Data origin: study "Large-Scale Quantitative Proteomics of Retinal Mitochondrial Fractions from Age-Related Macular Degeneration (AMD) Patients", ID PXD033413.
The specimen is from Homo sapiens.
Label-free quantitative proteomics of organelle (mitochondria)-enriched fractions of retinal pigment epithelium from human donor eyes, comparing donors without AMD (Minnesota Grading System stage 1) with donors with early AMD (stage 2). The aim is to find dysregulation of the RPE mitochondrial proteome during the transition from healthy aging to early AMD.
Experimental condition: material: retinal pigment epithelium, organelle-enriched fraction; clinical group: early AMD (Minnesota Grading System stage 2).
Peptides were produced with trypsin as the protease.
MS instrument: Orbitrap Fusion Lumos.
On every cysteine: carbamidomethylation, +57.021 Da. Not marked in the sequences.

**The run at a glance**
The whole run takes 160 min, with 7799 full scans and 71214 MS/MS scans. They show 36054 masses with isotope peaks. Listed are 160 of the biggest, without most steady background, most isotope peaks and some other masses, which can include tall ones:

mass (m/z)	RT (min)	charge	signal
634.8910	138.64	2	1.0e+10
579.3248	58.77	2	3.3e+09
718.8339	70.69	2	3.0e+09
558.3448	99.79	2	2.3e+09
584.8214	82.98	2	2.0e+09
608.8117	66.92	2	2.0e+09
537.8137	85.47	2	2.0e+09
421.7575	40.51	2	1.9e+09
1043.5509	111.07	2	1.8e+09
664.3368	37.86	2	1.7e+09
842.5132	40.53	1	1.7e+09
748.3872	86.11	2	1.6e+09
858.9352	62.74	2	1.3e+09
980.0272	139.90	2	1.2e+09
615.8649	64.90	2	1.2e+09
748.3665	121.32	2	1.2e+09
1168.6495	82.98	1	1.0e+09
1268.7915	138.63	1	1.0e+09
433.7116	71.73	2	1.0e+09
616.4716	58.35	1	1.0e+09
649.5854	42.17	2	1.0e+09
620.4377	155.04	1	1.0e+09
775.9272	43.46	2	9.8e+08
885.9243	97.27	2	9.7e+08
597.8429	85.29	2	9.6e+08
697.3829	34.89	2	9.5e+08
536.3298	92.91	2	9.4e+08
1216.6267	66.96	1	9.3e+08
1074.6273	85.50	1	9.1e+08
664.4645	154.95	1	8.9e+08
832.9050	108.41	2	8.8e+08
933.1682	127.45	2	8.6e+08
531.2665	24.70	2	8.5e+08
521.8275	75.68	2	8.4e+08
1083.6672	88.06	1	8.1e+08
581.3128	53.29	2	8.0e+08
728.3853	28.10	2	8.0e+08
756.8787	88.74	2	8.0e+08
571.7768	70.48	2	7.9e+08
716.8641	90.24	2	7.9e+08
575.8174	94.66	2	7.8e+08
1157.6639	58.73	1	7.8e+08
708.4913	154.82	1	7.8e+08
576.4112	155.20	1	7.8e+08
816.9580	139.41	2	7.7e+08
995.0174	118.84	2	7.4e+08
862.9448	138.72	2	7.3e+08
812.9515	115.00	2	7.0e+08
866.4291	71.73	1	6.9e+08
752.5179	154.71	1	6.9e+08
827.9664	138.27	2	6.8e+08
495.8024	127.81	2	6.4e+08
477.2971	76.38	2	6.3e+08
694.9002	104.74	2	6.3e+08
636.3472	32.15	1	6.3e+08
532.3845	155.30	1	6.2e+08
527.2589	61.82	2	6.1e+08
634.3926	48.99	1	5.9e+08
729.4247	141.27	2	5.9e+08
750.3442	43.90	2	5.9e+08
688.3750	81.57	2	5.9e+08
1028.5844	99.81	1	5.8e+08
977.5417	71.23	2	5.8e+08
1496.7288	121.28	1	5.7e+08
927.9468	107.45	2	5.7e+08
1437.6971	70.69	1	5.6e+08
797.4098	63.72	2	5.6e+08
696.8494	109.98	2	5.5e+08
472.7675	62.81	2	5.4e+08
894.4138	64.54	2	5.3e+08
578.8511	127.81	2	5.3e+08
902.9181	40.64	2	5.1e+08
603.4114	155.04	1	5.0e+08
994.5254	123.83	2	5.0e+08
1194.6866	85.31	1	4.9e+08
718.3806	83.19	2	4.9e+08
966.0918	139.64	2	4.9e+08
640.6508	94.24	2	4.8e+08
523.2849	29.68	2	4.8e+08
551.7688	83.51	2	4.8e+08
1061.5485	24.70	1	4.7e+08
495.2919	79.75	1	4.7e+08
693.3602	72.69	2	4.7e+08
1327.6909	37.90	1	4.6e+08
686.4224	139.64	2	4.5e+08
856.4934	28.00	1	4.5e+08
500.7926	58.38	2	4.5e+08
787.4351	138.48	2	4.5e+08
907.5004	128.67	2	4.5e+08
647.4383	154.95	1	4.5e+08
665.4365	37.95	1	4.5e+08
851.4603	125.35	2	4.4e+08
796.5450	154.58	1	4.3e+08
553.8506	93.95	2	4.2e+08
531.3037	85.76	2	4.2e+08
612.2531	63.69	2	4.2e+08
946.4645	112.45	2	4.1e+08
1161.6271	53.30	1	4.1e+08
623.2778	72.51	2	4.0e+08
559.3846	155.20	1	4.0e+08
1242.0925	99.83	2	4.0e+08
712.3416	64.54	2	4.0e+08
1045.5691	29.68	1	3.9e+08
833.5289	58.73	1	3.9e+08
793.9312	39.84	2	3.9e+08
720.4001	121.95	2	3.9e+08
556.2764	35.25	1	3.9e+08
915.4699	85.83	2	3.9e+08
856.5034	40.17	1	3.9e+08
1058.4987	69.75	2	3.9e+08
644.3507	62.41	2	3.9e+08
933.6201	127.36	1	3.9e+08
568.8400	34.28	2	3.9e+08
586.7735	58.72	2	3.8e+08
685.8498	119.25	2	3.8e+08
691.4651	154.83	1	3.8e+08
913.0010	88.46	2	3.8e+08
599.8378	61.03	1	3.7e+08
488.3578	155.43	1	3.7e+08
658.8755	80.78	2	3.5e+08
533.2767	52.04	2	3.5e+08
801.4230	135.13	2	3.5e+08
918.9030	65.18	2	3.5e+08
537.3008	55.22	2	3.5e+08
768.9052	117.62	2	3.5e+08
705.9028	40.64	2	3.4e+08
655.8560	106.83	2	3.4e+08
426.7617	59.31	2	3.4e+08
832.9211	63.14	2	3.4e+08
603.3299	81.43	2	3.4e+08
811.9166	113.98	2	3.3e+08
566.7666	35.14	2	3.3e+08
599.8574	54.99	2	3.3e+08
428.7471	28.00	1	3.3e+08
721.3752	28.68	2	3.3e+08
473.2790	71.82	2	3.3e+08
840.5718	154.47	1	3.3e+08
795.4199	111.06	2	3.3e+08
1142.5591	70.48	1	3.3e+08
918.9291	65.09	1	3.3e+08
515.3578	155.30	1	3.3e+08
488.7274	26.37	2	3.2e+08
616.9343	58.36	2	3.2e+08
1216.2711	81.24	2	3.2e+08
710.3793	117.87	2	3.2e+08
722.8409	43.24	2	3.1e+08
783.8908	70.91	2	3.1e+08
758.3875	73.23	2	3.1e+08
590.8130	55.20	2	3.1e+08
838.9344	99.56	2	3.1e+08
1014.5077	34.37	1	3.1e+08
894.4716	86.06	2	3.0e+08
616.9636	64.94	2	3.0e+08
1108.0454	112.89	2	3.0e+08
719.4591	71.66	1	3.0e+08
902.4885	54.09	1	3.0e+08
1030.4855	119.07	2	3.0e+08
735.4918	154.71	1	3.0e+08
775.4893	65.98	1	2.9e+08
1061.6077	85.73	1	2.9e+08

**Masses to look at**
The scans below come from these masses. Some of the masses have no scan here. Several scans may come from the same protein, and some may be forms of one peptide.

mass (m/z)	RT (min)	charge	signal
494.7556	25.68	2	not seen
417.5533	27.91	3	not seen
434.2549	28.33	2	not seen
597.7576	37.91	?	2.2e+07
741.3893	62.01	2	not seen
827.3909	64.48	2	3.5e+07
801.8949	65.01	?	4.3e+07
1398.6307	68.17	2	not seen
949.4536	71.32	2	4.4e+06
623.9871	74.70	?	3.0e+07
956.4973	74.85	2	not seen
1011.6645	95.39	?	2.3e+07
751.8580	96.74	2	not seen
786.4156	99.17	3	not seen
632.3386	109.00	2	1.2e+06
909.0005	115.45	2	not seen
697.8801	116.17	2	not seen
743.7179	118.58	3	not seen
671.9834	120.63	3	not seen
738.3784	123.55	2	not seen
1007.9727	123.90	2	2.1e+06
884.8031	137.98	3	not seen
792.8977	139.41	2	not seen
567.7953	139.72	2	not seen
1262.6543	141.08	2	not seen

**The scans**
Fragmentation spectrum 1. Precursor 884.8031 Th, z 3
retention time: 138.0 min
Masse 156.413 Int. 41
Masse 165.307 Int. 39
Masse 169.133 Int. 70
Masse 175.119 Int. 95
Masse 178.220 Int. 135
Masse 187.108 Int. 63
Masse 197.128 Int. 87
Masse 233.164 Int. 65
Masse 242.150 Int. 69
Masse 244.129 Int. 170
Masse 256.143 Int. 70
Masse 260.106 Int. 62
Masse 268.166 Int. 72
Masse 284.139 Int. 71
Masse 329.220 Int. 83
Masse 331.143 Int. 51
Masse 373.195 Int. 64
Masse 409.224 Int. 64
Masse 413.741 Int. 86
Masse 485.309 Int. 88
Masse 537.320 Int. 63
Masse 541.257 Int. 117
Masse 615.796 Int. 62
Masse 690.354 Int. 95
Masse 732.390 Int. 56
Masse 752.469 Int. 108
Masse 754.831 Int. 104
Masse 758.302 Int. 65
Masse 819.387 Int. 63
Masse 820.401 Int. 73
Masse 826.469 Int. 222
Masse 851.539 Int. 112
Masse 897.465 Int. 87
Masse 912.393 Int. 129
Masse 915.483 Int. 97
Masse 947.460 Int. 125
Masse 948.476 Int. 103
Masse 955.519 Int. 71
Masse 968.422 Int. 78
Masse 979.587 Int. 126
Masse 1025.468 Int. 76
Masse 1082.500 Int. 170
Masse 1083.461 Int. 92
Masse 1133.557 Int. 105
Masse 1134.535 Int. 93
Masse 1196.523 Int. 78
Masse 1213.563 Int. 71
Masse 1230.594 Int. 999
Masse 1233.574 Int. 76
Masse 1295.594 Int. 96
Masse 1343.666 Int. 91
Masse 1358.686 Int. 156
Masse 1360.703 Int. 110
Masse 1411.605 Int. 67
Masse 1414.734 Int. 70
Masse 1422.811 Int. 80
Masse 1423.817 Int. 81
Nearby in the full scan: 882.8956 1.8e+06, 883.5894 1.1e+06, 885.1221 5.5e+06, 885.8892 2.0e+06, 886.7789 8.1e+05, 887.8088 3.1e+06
Top candidate: KSVGLPVAVQCVALPWQEELCLR
Reliability: 99%
Peak annotations:
y1 175.119
internal SVG 244.129
internal GLP 268.166
internal CVA 331.143
b5 485.309
y9++ 615.796
y5 690.354
b8 752.469
y6 819.387
b9 851.539
y7 947.460
b10 979.587
y8 1133.557
y9-NH3 1213.563
y9 1230.594
y10 1343.666
y11 1414.734
b14 1422.811
b14 isotope 1423.817

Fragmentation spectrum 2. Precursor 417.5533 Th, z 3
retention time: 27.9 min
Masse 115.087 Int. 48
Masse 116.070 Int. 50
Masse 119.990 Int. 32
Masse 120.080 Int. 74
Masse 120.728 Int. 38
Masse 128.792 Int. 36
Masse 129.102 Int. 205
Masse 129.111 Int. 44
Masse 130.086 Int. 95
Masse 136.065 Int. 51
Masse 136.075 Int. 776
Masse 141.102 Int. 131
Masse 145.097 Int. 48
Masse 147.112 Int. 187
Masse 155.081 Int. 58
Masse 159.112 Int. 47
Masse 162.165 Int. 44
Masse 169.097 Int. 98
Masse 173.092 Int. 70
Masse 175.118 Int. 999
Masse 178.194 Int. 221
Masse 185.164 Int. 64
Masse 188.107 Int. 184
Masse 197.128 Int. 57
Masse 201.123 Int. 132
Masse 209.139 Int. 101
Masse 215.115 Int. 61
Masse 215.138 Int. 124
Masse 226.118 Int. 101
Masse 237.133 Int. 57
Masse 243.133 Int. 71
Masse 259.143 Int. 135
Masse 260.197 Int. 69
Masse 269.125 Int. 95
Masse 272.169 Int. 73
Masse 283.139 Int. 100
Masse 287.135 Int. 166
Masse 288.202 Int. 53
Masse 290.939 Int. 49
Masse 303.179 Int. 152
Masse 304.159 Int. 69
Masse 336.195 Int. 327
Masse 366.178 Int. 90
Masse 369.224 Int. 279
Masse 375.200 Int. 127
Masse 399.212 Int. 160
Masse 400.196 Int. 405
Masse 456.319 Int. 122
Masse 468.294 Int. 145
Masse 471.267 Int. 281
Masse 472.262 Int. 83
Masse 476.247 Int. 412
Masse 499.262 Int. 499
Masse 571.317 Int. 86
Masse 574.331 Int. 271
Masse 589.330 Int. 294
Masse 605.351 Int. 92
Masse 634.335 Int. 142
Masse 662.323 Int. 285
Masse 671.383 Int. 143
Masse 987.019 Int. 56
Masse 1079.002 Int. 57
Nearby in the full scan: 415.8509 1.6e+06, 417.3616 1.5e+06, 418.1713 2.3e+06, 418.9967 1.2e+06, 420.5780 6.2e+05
Top candidate: RENVYLTAER
Reliability: 99%
Peak annotations:
a1 129.111
immonium Y 136.075
internal TA-CO 145.097
internal TA-H2O 155.081
internal TA 173.092
y1 175.118
internal LT-H2O 197.128
internal LT 215.138
b2-NH3 269.125
y2-NH3 287.135
y2 304.159
y3 375.200
b3 400.196
a4 471.267
y4 476.247
b4 499.262
y5-H2O 571.317
y5 589.330
a5 634.335
b5 662.323

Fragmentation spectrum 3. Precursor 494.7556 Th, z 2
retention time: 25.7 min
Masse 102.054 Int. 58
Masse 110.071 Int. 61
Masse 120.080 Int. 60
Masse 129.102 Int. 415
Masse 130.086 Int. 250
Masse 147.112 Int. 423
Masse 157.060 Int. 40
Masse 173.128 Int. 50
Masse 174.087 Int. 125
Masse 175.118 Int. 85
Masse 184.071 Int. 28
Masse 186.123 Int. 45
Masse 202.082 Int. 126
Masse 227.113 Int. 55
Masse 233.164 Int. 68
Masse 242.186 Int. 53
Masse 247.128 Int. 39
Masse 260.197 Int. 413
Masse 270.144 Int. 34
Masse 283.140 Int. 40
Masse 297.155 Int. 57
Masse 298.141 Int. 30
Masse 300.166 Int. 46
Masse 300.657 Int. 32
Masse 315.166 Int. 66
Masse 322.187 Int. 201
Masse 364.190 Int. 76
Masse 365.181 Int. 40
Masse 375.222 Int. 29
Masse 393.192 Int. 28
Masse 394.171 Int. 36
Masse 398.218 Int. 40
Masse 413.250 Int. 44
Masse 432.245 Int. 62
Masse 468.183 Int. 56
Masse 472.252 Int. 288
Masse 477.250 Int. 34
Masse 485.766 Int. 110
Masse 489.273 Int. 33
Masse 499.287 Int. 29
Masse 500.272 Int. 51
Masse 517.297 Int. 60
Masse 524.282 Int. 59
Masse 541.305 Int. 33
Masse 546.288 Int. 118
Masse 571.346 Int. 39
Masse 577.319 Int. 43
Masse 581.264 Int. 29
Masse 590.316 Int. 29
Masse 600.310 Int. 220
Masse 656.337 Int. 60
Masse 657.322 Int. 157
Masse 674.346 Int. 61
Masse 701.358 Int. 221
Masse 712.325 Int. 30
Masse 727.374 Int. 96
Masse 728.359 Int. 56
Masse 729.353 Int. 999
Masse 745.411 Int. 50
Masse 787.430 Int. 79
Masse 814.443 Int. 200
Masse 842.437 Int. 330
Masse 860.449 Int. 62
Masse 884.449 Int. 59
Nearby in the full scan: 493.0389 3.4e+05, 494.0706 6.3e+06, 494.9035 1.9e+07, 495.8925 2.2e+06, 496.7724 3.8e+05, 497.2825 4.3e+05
Top candidate: NSLQNGKLD
Reliability: 90%
Peak annotations:
a2 174.087
b2-H2O 184.071
b2 202.082
y2 247.128
b3-H2O 297.155
b3-NH3 298.141
b3 315.166
y3 375.222
y4 432.245
y5 546.288
y6-H2O 656.337
y6-NH3 657.322
y6 674.346
y7 787.430
Likely interfering peptide: SRLDQELK, charge 2, m/z 494.77; its peaks: y1 147.112, y2 260.197, b4 472.252, y4 517.297, b5 600.310, b6 729.353, y6 745.411, b7 842.437

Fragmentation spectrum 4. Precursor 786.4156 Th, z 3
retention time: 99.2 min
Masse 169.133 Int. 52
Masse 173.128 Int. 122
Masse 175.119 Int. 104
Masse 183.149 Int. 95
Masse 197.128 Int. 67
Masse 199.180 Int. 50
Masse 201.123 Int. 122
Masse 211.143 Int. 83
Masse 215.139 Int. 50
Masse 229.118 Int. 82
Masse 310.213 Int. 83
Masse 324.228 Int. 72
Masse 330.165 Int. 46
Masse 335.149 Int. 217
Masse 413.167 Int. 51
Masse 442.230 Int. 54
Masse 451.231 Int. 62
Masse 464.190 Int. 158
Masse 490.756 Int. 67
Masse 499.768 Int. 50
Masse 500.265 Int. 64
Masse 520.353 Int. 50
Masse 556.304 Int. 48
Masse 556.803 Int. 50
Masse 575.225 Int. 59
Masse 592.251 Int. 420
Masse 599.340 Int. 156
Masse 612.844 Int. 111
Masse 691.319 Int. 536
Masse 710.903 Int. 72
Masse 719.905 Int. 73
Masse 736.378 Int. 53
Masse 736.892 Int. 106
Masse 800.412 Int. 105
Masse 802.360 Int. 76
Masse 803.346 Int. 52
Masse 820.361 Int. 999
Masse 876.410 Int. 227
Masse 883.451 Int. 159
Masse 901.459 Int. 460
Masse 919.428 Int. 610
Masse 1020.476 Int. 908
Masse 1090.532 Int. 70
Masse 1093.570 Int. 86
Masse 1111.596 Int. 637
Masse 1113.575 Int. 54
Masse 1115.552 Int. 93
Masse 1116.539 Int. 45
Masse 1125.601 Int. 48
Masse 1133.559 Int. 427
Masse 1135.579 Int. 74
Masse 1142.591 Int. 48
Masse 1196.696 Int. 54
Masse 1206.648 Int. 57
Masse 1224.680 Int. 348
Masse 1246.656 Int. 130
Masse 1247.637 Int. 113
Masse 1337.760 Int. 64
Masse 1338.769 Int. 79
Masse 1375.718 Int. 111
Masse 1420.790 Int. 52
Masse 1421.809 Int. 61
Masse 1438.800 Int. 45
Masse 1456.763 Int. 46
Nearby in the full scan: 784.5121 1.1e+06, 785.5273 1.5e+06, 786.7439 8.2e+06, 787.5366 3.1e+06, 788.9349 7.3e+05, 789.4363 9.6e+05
Top candidate: KIEEVSNTPLLLTVEVQECR
Reliability: 99%
Peak annotations:
internal TV-CO 173.128
y1 175.119
internal PL-CO 183.149
internal LT-H2O 197.128
internal TV 201.123
internal PL 211.143
internal LT 215.139
internal EV 229.118
internal PLL 324.228
internal TVE 330.165
y2 335.149
b8-H2O++ 442.230
b8++ 451.231
y3 464.190
b9-H2O++ 490.756
b9++ 499.768
b4 500.265
b10++ 556.304
b10++ isotope 556.803
y4-NH3 575.225
y4 592.251
b5 599.340
b11++ 612.844
y5 691.319
b13-H2O++ 710.903
b13++ 719.905
b7 800.412
y6-H2O 802.360
y6 820.361
b8-H2O 883.451
b8 901.459
y7 919.428
y8 1020.476
b10 1111.596
y9-H2O 1115.552
y9-NH3 1116.539
y9 1133.559
b11 1224.680
y10 1246.656
b12 1337.760
b12 isotope 1338.769
b13-H2O 1420.790
b13 1438.800
y12 1456.763

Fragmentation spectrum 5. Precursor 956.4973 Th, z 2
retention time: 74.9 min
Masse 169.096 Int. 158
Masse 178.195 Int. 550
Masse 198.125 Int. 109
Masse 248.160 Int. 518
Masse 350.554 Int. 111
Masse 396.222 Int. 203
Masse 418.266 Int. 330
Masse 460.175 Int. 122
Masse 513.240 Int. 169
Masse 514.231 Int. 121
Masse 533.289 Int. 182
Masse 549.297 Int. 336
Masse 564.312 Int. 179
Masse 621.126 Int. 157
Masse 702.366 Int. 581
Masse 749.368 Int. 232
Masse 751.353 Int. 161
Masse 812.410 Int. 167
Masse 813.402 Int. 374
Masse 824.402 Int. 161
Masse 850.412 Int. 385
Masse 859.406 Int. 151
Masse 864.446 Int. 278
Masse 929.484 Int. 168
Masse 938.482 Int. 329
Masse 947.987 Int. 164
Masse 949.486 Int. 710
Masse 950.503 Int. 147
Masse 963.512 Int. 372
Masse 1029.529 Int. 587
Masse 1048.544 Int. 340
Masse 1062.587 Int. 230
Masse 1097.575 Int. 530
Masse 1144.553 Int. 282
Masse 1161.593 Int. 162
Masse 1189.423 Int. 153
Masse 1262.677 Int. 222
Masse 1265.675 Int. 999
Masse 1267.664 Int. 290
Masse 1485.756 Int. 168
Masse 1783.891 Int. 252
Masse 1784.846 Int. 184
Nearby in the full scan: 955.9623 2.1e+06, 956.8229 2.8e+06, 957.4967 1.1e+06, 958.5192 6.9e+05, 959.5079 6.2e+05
Top candidate: KSTGFETLVVTSEDGITK
Reliability: 99%
Peak annotations:
b2-H2O 198.125
y2 248.160
y4 418.266
y5 533.289
y7 749.368
b7 751.353
b16-NH3++ 824.402
y8 850.412
b8 864.446
precursor-NH3++ 947.987
y9 949.486
b9 963.512
y10 1048.544
b10 1062.587
y12 1262.677
y17 1783.891

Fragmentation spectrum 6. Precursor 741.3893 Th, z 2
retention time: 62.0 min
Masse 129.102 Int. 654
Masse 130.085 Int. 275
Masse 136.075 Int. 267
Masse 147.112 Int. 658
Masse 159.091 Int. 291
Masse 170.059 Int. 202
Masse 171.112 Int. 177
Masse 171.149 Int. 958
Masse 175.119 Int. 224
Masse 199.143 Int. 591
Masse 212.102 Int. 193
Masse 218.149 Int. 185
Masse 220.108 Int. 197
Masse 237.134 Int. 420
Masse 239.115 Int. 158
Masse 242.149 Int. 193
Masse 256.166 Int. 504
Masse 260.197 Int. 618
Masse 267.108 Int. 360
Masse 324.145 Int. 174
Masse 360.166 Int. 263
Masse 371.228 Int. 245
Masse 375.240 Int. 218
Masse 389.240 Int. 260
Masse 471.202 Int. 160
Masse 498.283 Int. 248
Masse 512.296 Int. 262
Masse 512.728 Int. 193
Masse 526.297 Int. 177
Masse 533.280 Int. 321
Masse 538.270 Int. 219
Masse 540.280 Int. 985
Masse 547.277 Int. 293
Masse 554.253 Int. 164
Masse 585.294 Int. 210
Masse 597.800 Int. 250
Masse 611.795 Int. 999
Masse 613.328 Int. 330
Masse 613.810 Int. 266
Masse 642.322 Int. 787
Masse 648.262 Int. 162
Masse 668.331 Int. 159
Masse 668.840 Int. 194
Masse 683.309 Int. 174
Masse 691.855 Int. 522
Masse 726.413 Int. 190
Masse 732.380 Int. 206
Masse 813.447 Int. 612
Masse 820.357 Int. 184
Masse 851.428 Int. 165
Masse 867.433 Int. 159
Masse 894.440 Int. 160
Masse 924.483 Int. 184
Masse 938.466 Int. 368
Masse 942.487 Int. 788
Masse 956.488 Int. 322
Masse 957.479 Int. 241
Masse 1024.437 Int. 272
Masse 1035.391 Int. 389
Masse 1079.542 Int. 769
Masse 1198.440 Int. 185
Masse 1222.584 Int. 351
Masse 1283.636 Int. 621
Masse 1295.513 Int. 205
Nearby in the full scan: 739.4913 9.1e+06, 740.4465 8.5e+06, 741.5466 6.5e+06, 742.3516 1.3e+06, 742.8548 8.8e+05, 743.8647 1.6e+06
Top candidate: VVGFHESLSHELK
Reliability: 99%
Peak annotations:
y1-H2O 129.102
y1-NH3 130.085
y1 147.112
a2 171.149
b2 199.143
internal HE-CO 239.115
b3 256.166
y2 260.197
internal HE 267.108
y3-H2O 371.228
y3 389.240
y4 526.297
b10-H2O++ 538.270
y9++ 540.280
b10++ 547.277
b11++ 611.795
y5 613.328
y10++ 613.810
y11++ 642.322
b12++ 668.331
y12++ 691.855
y6 726.413
precursor-H2O++ 732.380
y7 813.447
b8-H2O 851.428
y8-H2O 924.483
b9-H2O 938.466
y8 942.487
b9 956.488
y9 1079.542
b11 1222.584
y11 1283.636

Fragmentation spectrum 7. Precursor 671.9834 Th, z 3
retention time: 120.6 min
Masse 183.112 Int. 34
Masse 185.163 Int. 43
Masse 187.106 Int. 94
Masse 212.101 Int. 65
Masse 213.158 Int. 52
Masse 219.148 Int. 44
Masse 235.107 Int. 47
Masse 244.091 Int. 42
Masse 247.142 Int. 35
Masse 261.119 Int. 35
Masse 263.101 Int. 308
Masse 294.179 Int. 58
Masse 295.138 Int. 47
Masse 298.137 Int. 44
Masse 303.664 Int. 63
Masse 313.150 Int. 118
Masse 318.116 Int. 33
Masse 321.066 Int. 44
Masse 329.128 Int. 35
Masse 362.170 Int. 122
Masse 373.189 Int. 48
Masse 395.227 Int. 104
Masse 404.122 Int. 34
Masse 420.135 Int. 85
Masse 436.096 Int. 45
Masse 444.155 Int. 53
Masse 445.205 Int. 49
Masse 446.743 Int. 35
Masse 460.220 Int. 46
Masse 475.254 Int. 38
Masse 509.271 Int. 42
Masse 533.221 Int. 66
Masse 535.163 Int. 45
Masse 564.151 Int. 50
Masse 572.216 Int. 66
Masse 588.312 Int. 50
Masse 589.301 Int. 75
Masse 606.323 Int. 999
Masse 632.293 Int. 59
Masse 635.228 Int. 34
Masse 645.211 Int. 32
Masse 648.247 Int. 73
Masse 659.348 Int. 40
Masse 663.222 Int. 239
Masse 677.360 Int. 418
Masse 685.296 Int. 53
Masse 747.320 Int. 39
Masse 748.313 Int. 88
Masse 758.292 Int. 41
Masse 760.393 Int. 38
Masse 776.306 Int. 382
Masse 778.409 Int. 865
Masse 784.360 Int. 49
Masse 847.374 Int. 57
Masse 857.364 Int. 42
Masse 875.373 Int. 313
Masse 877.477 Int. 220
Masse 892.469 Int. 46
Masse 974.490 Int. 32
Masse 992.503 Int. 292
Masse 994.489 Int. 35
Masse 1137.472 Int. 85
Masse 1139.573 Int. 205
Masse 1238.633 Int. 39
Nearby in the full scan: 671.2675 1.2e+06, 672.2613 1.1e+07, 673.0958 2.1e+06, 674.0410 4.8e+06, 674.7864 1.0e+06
Top candidate: GADCCVLVFDVTAPNTFK
Reliability: 99%
Peak annotations:
internal VL-CO 185.163
internal PN 212.101
internal VL 213.158
internal VF-CO 219.148
internal FD-CO 235.107
b3 244.091
internal VF 247.142
internal FD 263.101
y2 294.179
internal PNT-H2O 295.138
y5++ 303.664
internal PNT 313.150
internal CC 321.066
internal VFD 362.170
internal CVL 373.189
y3 395.227
b4 404.122
internal CCV 420.135
internal DCC 436.096
internal PNTF 460.220
internal LVFD 475.254
y4 509.271
internal CCVL 533.221
internal DCCV 535.163
b5 564.151
y5-H2O 588.312
y5-NH3 589.301
y5 606.323
a6 635.228
b6-H2O 645.211
y6-H2O 659.348
b6 663.222
y6 677.360
a7 748.313
b7-H2O 758.292
y7-H2O 760.393
b7 776.306
y7 778.409
a8 847.374
b8-H2O 857.364
b8 875.373
y8 877.477
y9-H2O 974.490
y9 992.503
b10 1137.472
y10 1139.573
y11 1238.633

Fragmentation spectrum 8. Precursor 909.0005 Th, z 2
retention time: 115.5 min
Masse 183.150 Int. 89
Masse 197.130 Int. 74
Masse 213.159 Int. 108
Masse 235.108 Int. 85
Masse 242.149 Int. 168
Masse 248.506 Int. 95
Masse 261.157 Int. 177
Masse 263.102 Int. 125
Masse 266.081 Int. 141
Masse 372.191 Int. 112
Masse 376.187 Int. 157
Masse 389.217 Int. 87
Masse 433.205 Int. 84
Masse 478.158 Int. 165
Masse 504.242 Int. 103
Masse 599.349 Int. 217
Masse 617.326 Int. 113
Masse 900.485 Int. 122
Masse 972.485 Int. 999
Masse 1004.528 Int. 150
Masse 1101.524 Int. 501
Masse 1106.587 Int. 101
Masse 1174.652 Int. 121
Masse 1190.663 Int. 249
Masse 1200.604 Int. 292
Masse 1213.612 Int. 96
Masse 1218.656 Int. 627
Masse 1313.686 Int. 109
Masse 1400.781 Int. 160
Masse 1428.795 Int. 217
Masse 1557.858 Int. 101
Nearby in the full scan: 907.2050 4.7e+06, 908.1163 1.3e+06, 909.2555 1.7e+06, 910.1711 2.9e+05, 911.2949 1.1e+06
Top candidate: LFLDRDLMTLPIQNK
Reliability: 90%
Peak annotations:
b2 261.157
y3-NH3 372.191
y3 389.217
y5 599.349
precursor-NH3++ 900.485
b8 1004.528
a10 1190.663
b10 1218.656
b12 1428.795
Likely interfering peptide: DFLQLVEPGGGGSANSLR, charge 2, m/z 908.96; its peaks: b2 263.102, b3 376.187, b5 617.326, y11 972.485, y12 1101.524, y13 1200.604, y14 1313.686

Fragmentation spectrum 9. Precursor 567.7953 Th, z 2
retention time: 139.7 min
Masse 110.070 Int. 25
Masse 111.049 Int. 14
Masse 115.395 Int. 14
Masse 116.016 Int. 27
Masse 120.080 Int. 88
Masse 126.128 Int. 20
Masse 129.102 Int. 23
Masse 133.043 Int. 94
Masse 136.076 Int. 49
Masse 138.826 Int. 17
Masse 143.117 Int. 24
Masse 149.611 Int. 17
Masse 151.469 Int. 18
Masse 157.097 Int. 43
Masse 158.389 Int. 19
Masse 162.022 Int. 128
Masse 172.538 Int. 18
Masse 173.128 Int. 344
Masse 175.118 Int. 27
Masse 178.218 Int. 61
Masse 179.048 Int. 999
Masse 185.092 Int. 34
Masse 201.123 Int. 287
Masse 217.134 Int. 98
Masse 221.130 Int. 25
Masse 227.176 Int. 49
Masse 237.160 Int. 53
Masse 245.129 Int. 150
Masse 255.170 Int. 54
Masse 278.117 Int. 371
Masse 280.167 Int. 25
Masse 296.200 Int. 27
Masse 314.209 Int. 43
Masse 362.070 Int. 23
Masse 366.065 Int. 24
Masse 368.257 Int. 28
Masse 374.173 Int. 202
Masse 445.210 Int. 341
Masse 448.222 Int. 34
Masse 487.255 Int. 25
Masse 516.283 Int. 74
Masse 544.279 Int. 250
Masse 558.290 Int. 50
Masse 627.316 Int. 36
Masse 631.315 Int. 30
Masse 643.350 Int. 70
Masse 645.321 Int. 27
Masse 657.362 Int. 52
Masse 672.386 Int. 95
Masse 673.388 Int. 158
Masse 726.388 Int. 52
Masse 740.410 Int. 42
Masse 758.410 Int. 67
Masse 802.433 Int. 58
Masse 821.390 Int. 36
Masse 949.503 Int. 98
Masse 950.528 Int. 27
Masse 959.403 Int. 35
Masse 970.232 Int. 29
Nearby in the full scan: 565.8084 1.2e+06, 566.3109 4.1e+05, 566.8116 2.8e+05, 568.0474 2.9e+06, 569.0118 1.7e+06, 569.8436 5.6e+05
Top candidate: SILPFEAVVC
Reliability: 99%
Peak annotations:
immonium F 120.080
immonium C(cam) 133.043
a2 173.128
y1 179.048
b2 201.123
internal PF-CO 217.134
internal IL 227.176
internal PF 245.129
y2 278.117
b3-H2O 296.200
b3 314.209
internal PFE 374.173
internal PFEA 445.210
y4 448.222
internal LPFE 487.255
internal PFEAV 544.279
internal PFEAVV 643.350
b7-H2O 740.410
b7 758.410
y7 821.390

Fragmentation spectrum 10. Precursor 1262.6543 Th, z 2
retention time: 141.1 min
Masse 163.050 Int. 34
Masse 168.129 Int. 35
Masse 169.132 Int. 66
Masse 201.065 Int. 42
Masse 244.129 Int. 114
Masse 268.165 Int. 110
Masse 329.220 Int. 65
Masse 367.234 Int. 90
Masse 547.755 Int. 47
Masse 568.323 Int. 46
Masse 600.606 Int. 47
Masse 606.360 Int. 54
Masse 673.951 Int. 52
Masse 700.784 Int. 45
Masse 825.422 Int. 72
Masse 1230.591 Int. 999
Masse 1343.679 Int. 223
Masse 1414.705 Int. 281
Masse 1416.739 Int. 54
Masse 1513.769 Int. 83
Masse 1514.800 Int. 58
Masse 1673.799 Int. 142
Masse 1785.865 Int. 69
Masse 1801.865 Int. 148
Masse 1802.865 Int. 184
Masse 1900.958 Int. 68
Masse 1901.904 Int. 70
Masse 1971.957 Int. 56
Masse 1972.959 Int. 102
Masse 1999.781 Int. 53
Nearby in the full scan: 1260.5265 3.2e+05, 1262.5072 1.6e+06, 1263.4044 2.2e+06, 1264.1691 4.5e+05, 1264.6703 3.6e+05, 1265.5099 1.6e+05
Compared with scan 1, this peptide measures about 128.09 Da lighter. The peaks in common include scan 1's y9, y10 and y11.
Top candidate: SVGLPVAVQCVALPWQEELCLR
Reliability: 90%
Peak annotations:
b3 244.129
internal GLP 268.165
internal VGLP 367.234
b7-H2O 606.360
y9 1230.591
y10 1343.679
y11 1414.705
y12 1513.769
y13 1673.799
y14 1801.865
y14 isotope 1802.865
y15 1900.958
y16 1971.957
y16 isotope 1972.959

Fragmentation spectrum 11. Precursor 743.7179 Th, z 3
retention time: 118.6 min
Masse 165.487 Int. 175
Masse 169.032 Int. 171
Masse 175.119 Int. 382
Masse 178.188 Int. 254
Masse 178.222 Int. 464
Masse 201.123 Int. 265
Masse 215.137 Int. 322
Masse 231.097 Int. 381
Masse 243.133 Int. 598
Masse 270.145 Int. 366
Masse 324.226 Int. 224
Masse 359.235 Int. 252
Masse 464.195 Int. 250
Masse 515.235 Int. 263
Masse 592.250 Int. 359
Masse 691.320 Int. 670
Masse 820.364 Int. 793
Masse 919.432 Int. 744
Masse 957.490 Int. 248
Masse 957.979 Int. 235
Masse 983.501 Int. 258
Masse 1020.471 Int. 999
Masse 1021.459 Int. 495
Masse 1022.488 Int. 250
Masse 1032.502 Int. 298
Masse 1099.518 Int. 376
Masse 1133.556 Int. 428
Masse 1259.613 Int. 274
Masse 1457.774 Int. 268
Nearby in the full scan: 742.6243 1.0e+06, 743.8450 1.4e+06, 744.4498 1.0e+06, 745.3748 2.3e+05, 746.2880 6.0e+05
Compared with scan 4, the neutral mass is about 128.09 Da lighter. Shared peaks include that scan's y1, y3, y4, y5, y6, y7, y8 and y9. Shifted by that mass: that scan's b10 to 983.501 (b9 here).
Top candidate: IEEVSNTPLLLTVEVQECR
Reliability: 99%
Peak annotations:
y1 175.119
internal TV 201.123
a2 215.137
b2 243.133
internal PLL 324.226
y3 464.195
y4 592.250
y5 691.320
y6 820.364
y7 919.432
b9 983.501
y8 1020.471
y9 1133.556

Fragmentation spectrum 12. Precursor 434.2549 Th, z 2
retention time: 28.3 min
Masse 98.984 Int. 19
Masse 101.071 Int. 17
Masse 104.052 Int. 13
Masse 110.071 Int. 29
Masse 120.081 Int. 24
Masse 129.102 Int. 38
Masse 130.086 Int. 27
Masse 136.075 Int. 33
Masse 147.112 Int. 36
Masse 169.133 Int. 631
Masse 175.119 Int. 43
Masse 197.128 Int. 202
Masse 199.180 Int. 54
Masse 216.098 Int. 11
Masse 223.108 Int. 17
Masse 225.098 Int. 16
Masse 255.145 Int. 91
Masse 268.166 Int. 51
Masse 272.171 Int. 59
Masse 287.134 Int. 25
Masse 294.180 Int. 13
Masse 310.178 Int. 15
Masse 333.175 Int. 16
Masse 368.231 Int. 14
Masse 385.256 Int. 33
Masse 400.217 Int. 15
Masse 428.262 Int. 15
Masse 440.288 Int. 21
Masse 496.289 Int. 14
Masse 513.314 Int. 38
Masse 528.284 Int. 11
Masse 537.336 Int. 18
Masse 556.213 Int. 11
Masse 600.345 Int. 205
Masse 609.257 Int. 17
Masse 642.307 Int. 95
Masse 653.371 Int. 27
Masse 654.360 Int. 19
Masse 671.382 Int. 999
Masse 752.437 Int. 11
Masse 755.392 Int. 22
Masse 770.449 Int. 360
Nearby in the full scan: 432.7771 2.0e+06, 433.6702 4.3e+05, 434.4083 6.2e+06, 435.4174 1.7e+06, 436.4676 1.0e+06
Top candidate: PVASQLPR
Reliability: 90%
Peak annotations:
immonium Q 101.071
a2 169.133
y1 175.119
b2 197.128
internal SQ 216.098
y2-NH3 255.145
b3 268.166
y2 272.171
internal ASQ 287.134
y3-NH3 368.231
y3 385.256
internal ASQL 400.217
y4-NH3 496.289
y4 513.314
y5 600.345
y6-H2O 653.371
y6-NH3 654.360
y6 671.382
y7-H2O 752.437
y7 770.449

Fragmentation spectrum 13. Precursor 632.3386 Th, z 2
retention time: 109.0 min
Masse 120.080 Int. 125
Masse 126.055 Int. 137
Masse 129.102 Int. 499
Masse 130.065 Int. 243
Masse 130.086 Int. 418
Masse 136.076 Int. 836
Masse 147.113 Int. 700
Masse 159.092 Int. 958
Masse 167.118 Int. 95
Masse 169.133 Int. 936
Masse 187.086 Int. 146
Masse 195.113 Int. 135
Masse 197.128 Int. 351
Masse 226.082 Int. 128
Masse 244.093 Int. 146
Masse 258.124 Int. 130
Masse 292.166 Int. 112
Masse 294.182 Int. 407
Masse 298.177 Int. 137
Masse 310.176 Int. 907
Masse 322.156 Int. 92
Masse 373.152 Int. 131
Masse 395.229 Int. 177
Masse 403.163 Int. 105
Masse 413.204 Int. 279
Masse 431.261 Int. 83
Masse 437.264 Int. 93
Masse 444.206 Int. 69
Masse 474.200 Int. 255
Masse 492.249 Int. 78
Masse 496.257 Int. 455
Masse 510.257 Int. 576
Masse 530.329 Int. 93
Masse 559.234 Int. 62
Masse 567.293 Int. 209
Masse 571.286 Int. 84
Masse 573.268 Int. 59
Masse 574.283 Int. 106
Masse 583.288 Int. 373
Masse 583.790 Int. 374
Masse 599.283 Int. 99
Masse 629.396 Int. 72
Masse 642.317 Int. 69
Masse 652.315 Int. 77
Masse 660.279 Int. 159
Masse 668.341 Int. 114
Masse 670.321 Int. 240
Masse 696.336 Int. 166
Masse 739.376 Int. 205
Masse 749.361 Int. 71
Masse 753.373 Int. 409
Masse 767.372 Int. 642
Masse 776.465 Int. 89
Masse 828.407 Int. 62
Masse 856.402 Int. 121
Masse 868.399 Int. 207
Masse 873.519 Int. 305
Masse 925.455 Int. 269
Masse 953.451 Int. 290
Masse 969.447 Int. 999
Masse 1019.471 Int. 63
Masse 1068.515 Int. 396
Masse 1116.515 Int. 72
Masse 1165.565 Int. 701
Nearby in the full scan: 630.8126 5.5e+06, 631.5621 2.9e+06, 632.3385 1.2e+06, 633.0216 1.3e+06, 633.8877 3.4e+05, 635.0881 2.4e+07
Top candidate: ENFPFVVLGNK
Reliability: 90%
Peak annotations:
immonium F 120.080
y1-H2O 129.102
y1-NH3 130.086
y1 147.113
b2-H2O 226.082
b2 244.093
b3-H2O 373.152
y4 431.261
y8++ 437.264
y5 530.329
y6 629.396
y7 776.465
y8 873.519

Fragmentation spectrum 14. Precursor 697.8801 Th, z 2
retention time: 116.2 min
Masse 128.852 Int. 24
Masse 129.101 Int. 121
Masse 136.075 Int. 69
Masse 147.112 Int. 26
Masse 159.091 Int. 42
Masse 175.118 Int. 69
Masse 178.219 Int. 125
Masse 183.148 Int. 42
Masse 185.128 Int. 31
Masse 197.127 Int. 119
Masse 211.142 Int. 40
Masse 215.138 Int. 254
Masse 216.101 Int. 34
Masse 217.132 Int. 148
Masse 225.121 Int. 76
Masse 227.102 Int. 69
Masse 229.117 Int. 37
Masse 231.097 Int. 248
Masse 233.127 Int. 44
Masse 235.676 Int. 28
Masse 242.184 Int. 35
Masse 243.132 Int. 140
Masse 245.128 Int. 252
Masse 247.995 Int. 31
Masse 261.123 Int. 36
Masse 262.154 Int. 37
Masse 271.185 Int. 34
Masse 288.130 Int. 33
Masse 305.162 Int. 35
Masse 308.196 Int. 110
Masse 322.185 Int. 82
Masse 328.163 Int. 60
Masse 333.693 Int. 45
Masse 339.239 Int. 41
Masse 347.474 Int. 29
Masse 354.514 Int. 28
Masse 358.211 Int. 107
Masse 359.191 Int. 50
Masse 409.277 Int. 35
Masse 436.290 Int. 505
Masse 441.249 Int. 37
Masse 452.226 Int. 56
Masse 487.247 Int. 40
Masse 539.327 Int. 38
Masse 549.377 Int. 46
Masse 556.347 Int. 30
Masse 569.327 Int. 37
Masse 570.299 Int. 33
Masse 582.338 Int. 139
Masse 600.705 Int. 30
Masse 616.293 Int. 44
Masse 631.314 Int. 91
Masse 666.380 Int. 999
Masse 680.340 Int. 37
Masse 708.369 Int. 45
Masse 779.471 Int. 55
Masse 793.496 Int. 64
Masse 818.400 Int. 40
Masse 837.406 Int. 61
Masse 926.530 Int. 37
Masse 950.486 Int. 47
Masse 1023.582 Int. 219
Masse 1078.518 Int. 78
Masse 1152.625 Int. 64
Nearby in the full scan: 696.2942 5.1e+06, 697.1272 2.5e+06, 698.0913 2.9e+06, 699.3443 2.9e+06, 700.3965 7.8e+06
Top candidate: EIEPFLPPLKPD
Reliability: 99%
Peak annotations:
a2 215.138
b2-H2O 225.121
y2 231.097
b2 243.132
internal LPP 308.196
y6++ 333.693
internal PLK 339.239
internal PFL 358.211
y3 359.191
internal PPLK 436.290
y5 569.327
b5 616.293
y6 666.380
y7 779.471
y8 926.530
y9 1023.582
y10 1152.625

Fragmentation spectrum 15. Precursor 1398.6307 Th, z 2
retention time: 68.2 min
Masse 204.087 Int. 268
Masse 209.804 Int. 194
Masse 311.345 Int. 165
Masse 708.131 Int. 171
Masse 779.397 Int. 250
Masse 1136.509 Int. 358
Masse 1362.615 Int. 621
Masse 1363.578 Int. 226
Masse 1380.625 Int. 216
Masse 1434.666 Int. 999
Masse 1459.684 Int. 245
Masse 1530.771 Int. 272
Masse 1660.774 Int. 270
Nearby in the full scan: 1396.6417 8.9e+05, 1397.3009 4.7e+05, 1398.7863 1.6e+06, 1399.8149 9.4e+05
Top candidate: RPPEPTTPWQEDPEPEDENLYEK
Reliability: 60%
Runners-up: another sequence or form (40%)
Peak annotations:
b7 779.397
y9 1136.509
y11 1362.615
b12 1434.666
b14 1660.774

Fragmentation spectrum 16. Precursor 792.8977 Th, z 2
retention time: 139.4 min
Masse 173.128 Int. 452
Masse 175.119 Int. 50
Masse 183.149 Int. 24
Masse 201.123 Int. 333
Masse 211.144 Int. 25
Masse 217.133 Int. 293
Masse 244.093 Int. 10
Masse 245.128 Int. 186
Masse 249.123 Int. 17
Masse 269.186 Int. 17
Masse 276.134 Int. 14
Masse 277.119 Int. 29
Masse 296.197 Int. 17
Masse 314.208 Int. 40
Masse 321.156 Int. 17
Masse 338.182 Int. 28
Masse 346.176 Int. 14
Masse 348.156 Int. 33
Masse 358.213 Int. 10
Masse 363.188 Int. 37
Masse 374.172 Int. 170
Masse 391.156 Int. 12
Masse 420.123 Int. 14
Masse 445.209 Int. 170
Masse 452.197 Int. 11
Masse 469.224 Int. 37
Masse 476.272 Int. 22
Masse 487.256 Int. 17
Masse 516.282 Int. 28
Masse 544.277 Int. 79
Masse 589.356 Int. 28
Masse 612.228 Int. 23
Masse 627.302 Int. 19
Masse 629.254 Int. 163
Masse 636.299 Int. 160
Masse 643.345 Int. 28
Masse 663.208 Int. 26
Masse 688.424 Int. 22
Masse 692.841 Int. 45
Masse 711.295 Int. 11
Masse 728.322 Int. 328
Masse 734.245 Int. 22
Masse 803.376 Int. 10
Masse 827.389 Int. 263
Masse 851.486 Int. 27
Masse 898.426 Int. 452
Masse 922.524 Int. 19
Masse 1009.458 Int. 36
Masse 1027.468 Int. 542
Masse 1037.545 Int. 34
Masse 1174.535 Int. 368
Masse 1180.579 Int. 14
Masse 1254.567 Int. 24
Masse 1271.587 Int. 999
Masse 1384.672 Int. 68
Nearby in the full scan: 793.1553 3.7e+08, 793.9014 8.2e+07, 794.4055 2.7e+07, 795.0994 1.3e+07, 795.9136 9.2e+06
Against scan 9, the neutral mass is about 450.20 Da heavier. The peaks in common include scan 9's b2 and b3. Shifted by that mass: that scan's y1 to 629.254 (y4 here), y2 to 728.322 (y5 here), y4 to 898.426 (y7 here), y7 to 1271.587 (y10 here).
Top candidate: SILPFEAVVCMYR
Reliability: 99%
Peak annotations:
a2 173.128
y1 175.119
internal LP-CO 183.149
b2 201.123
internal LP 211.144
internal PF-CO 217.133
internal PF 245.128
internal FE-CO 249.123
internal FE 277.119
b3-H2O 296.197
b3 314.208
y2-NH3 321.156
y2 338.182
internal FEA 348.156
internal LPF 358.213
internal PFE 374.172
internal PFEA 445.209
y3-NH3 452.197
y3 469.224
internal LPFE 487.256
internal PFEAV 544.277
y4-NH3 612.228
y4 629.254
y10++ 636.299
internal PFEAVV 643.345
y11++ 692.841
y5-NH3 711.295
y5 728.322
y6 827.389
y7 898.426
y8-H2O 1009.458
y8 1027.468
y9 1174.535
y10-NH3 1254.567
y10 1271.587
y11 1384.672

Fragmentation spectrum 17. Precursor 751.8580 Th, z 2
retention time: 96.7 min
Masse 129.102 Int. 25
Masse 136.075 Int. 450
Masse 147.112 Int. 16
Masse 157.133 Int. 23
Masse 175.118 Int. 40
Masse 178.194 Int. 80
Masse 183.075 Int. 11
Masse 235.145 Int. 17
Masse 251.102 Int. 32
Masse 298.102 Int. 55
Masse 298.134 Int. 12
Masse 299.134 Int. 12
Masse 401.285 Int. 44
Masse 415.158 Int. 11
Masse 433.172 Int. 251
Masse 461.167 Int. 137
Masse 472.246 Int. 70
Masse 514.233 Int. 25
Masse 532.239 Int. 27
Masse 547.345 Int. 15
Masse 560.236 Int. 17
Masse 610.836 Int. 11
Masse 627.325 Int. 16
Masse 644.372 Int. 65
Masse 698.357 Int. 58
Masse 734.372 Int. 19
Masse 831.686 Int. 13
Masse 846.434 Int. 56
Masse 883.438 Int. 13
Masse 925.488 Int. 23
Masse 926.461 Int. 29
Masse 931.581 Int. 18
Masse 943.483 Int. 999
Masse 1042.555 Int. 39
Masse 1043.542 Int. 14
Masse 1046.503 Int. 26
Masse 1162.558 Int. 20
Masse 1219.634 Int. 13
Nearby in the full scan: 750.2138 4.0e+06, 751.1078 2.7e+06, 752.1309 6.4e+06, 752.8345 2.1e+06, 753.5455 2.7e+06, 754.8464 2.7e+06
Top candidate: [-17.0265]-QADYVPSDQDLLR
Reliability: 99%
Peak annotations:
immonium Y 136.075
y1 175.118
b2 183.075
b3 298.102
y3 401.285
a4 433.172
b4 461.167
y8++ 472.246
a5 532.239
b5 560.236
y5 644.372
y7 846.434
y8-H2O 925.488
y8-NH3 926.461
y8 943.483
y9 1042.555

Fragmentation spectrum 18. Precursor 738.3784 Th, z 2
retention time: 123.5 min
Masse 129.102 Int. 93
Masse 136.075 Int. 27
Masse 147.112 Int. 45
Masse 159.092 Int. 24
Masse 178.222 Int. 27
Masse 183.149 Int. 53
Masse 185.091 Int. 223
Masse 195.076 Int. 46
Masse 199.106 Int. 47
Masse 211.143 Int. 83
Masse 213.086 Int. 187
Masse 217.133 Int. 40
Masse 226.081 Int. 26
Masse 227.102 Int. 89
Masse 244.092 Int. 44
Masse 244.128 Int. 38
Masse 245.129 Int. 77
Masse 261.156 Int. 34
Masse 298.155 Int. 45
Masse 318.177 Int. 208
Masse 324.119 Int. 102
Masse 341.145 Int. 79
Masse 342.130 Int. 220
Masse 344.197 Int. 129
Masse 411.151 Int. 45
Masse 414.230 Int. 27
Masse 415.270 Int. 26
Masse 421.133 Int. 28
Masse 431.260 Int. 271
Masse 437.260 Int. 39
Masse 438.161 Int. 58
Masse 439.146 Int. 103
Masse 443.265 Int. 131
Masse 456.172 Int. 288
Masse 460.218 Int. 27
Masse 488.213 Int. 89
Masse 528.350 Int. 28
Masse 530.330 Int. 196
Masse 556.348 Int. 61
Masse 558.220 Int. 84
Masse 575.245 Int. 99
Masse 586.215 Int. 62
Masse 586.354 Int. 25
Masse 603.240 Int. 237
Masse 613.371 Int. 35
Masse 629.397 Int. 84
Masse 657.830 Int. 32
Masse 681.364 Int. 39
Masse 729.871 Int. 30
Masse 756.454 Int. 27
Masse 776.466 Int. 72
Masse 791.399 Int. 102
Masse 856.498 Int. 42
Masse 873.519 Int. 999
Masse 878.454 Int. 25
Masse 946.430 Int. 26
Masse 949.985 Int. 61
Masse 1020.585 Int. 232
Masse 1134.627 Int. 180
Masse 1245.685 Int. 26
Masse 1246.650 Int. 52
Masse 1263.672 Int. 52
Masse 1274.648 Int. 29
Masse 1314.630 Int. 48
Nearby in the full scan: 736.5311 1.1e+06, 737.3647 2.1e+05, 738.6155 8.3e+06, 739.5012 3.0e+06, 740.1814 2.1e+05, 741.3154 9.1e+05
Compared with scan 13, this peptide measures about 212.08 Da heavier. The peaks in common include scan 13's y1, y4, y5, y6, y7, y8 and y8++. Moved by the same mass: scan 13's b2 to 456.172 (b4 here).
Top candidate: DPENFPFVVLGNK
Reliability: 99%
Peak annotations:
y1-H2O 129.102
y1 147.112
a2 185.091
b2-H2O 195.076
internal PE-CO 199.106
b2 213.086
internal FP-CO 217.133
internal EN-H2O 226.081
internal PE 227.102
internal EN 244.092
y2-NH3 244.128
internal FP 245.129
y2 261.156
y3 318.177
b3-H2O 324.119
internal PEN 341.145
b3 342.130
internal PFV 344.197
y4-NH3 414.230
y4 431.260
y8++ 437.260
b4-H2O 438.161
b4-NH3 439.146
internal PFVV 443.265
b4 456.172
internal PENF 488.213
y5 530.330
internal PFVVL 556.348
a5 575.245
b5-NH3 586.215
b5 603.240
internal PFVVLG 613.371
y6 629.397
precursor-NH3++ 729.871
y7 776.466
y8-NH3 856.498
y8 873.519
b8 946.430
y9 1020.585
y10 1134.627
y11-NH3 1246.650
y11 1263.672

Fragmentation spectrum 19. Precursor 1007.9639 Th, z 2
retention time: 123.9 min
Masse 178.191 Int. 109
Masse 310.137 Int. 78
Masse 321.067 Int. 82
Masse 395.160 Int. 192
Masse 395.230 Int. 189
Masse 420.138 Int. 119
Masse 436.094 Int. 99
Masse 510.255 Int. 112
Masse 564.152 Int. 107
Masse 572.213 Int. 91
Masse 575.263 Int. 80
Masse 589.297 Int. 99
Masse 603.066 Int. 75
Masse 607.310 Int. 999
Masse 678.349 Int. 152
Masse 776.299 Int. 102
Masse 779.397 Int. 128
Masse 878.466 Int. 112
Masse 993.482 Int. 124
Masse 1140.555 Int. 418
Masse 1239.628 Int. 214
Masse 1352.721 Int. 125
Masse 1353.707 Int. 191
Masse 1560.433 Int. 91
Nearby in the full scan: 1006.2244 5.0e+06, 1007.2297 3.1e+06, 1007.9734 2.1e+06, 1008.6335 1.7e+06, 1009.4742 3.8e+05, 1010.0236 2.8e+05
Relative to scan 7, this peptide measures about 0.98 Da heavier. Shared peaks include scan 7's b5, b7 and y3. Moved by the same mass: scan 7's y4 to 510.255, y5 to 607.310, y6 to 678.349, y7 to 779.397, y8 to 878.466.
Top candidate: GADCCVLVFDVTAPN[+0.9840]TFK
Reliability: 99%
Peak annotations:
internal CC 321.067
y3 395.230
internal CCV 420.138
internal DCC 436.094
y4 510.255
b5 564.152
y5-H2O 589.297
y5 607.310
y6 678.349
b7 776.299
y7 779.397
y8 878.466
y9 993.482
y10 1140.555
y11 1239.628
y12 1352.721

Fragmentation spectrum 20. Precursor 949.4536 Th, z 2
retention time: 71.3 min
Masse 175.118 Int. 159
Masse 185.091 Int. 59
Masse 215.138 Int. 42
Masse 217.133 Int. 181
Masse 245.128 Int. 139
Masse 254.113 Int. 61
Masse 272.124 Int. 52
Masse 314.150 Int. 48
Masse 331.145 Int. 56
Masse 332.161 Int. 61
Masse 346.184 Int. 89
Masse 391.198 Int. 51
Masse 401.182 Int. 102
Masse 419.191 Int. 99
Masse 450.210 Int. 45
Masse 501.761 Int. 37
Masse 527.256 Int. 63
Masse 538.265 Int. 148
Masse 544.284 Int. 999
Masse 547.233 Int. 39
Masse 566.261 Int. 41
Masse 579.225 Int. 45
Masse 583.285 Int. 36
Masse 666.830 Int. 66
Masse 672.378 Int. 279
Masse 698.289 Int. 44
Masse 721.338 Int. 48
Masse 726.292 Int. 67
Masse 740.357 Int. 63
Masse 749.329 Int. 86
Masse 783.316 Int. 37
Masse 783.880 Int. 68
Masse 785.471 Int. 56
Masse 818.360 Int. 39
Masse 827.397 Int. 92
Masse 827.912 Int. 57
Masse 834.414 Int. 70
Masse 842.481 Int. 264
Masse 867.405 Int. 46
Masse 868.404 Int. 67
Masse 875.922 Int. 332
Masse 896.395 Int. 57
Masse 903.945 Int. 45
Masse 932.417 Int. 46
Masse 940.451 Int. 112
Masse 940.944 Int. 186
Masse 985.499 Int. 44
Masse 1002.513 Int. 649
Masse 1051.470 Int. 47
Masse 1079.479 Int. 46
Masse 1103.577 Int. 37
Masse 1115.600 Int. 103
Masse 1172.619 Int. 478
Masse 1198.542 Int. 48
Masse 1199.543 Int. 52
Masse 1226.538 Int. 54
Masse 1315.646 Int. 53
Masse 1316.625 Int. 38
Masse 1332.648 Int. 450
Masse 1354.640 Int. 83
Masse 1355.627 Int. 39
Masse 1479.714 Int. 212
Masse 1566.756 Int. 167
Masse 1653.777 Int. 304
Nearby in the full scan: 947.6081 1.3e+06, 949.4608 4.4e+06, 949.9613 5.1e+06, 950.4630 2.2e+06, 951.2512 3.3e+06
Top candidate: FPSSFCGICGLKPTGNR
Reliability: 99%
Peak annotations:
y1 175.118
internal PS 185.091
a2 217.133
b2 245.128
internal PSS-H2O 254.113
internal PSS 272.124
b3-H2O 314.150
internal CGI 331.145
b3 332.161
y3 346.184
a4 391.198
b4-H2O 401.182
b4 419.191
y9++ 501.761
y5-NH3 527.256
a5 538.265
y5 544.284
b5 566.261
internal PSSFC 579.225
y12++ 666.830
y6 672.378
b6 726.292
y13++ 740.357
b7 783.316
y14++ 783.880
y7 785.471
y15++ 827.397
y8 842.481
y16-NH3++ 867.405
a8 868.404
y16++ 875.922
b8 896.395
precursor-H2O++ 940.451
precursor-NH3++ 940.944
y9-NH3 985.499
y9 1002.513
y10 1115.600
y11 1172.619
a11 1198.542
a11 isotope 1199.543
b11 1226.538
y12 1332.648
b12 1354.640
y13 1479.714
y14 1566.756
y15 1653.777

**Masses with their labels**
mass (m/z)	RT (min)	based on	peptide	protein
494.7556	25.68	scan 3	NSLQNGKLD	TLCD4
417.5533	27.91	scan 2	RENVYLTAER	RDH10
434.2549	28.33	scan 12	PVASQLPR	-
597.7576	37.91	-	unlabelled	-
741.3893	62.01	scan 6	VVGFHESLSHELK	RDH10
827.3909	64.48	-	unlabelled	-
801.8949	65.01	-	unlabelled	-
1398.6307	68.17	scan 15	RPPEPTTPWQEDPEPEDENLYEK (uncertain)	NDUFB11, if the peptide is right
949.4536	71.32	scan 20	FPSSFCGICGLKPTGNR	FAAH
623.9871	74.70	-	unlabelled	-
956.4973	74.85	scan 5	KSTGFETLVVTSEDGITK	ECI2
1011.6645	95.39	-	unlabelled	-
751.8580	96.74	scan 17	[-17.0265]-QADYVPSDQDLLR	GNAS
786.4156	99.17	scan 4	KIEEVSNTPLLLTVEVQECR	TEX2
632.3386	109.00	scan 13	ENFPFVVLGNK	RAB7A
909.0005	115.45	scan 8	LFLDRDLMTLPIQNK	FECH
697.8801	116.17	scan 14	EIEPFLPPLKPD	RDH10
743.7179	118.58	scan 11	IEEVSNTPLLLTVEVQECR	TEX2
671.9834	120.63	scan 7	GADCCVLVFDVTAPNTFK	RAB7A
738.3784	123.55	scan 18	DPENFPFVVLGNK	RAB7A
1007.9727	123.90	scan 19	GADCCVLVFDVTAPN[+0.9840]TFK	RAB7A
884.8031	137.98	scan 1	KSVGLPVAVQCVALPWQEELCLR	FAAH
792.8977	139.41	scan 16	SILPFEAVVCMYR	RDH10
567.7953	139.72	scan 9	SILPFEAVVC	RDH10
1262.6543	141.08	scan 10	SVGLPVAVQCVALPWQEELCLR	FAAH

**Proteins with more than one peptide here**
- Scans 1, 10 and 20: 3 peptides of Fatty-acid amide hydrolase 1 (FAAH, O00519). These scans cover residues 244-260 and 541-563 of its 579 residues.
- Scans 2, 6, 9, 14 and 16: 5 peptides of Retinol dehydrogenase 10 (RDH10, Q8IZV5). These scans cover residues 122-131, 217-229, 259-270 and 301-313 of its 341 residues.
- Scans 4 and 11: 2 peptides of Testis-expressed protein 2 (TEX2, Q8IWB9). These scans cover residues 1012-1031 of its 1127 residues.
- Scans 7, 13, 18 and 19: 3 peptides of Ras-related protein Rab-7a (RAB7A, P51149). These scans cover residues 80-97 and 114-126 of its 207 residues.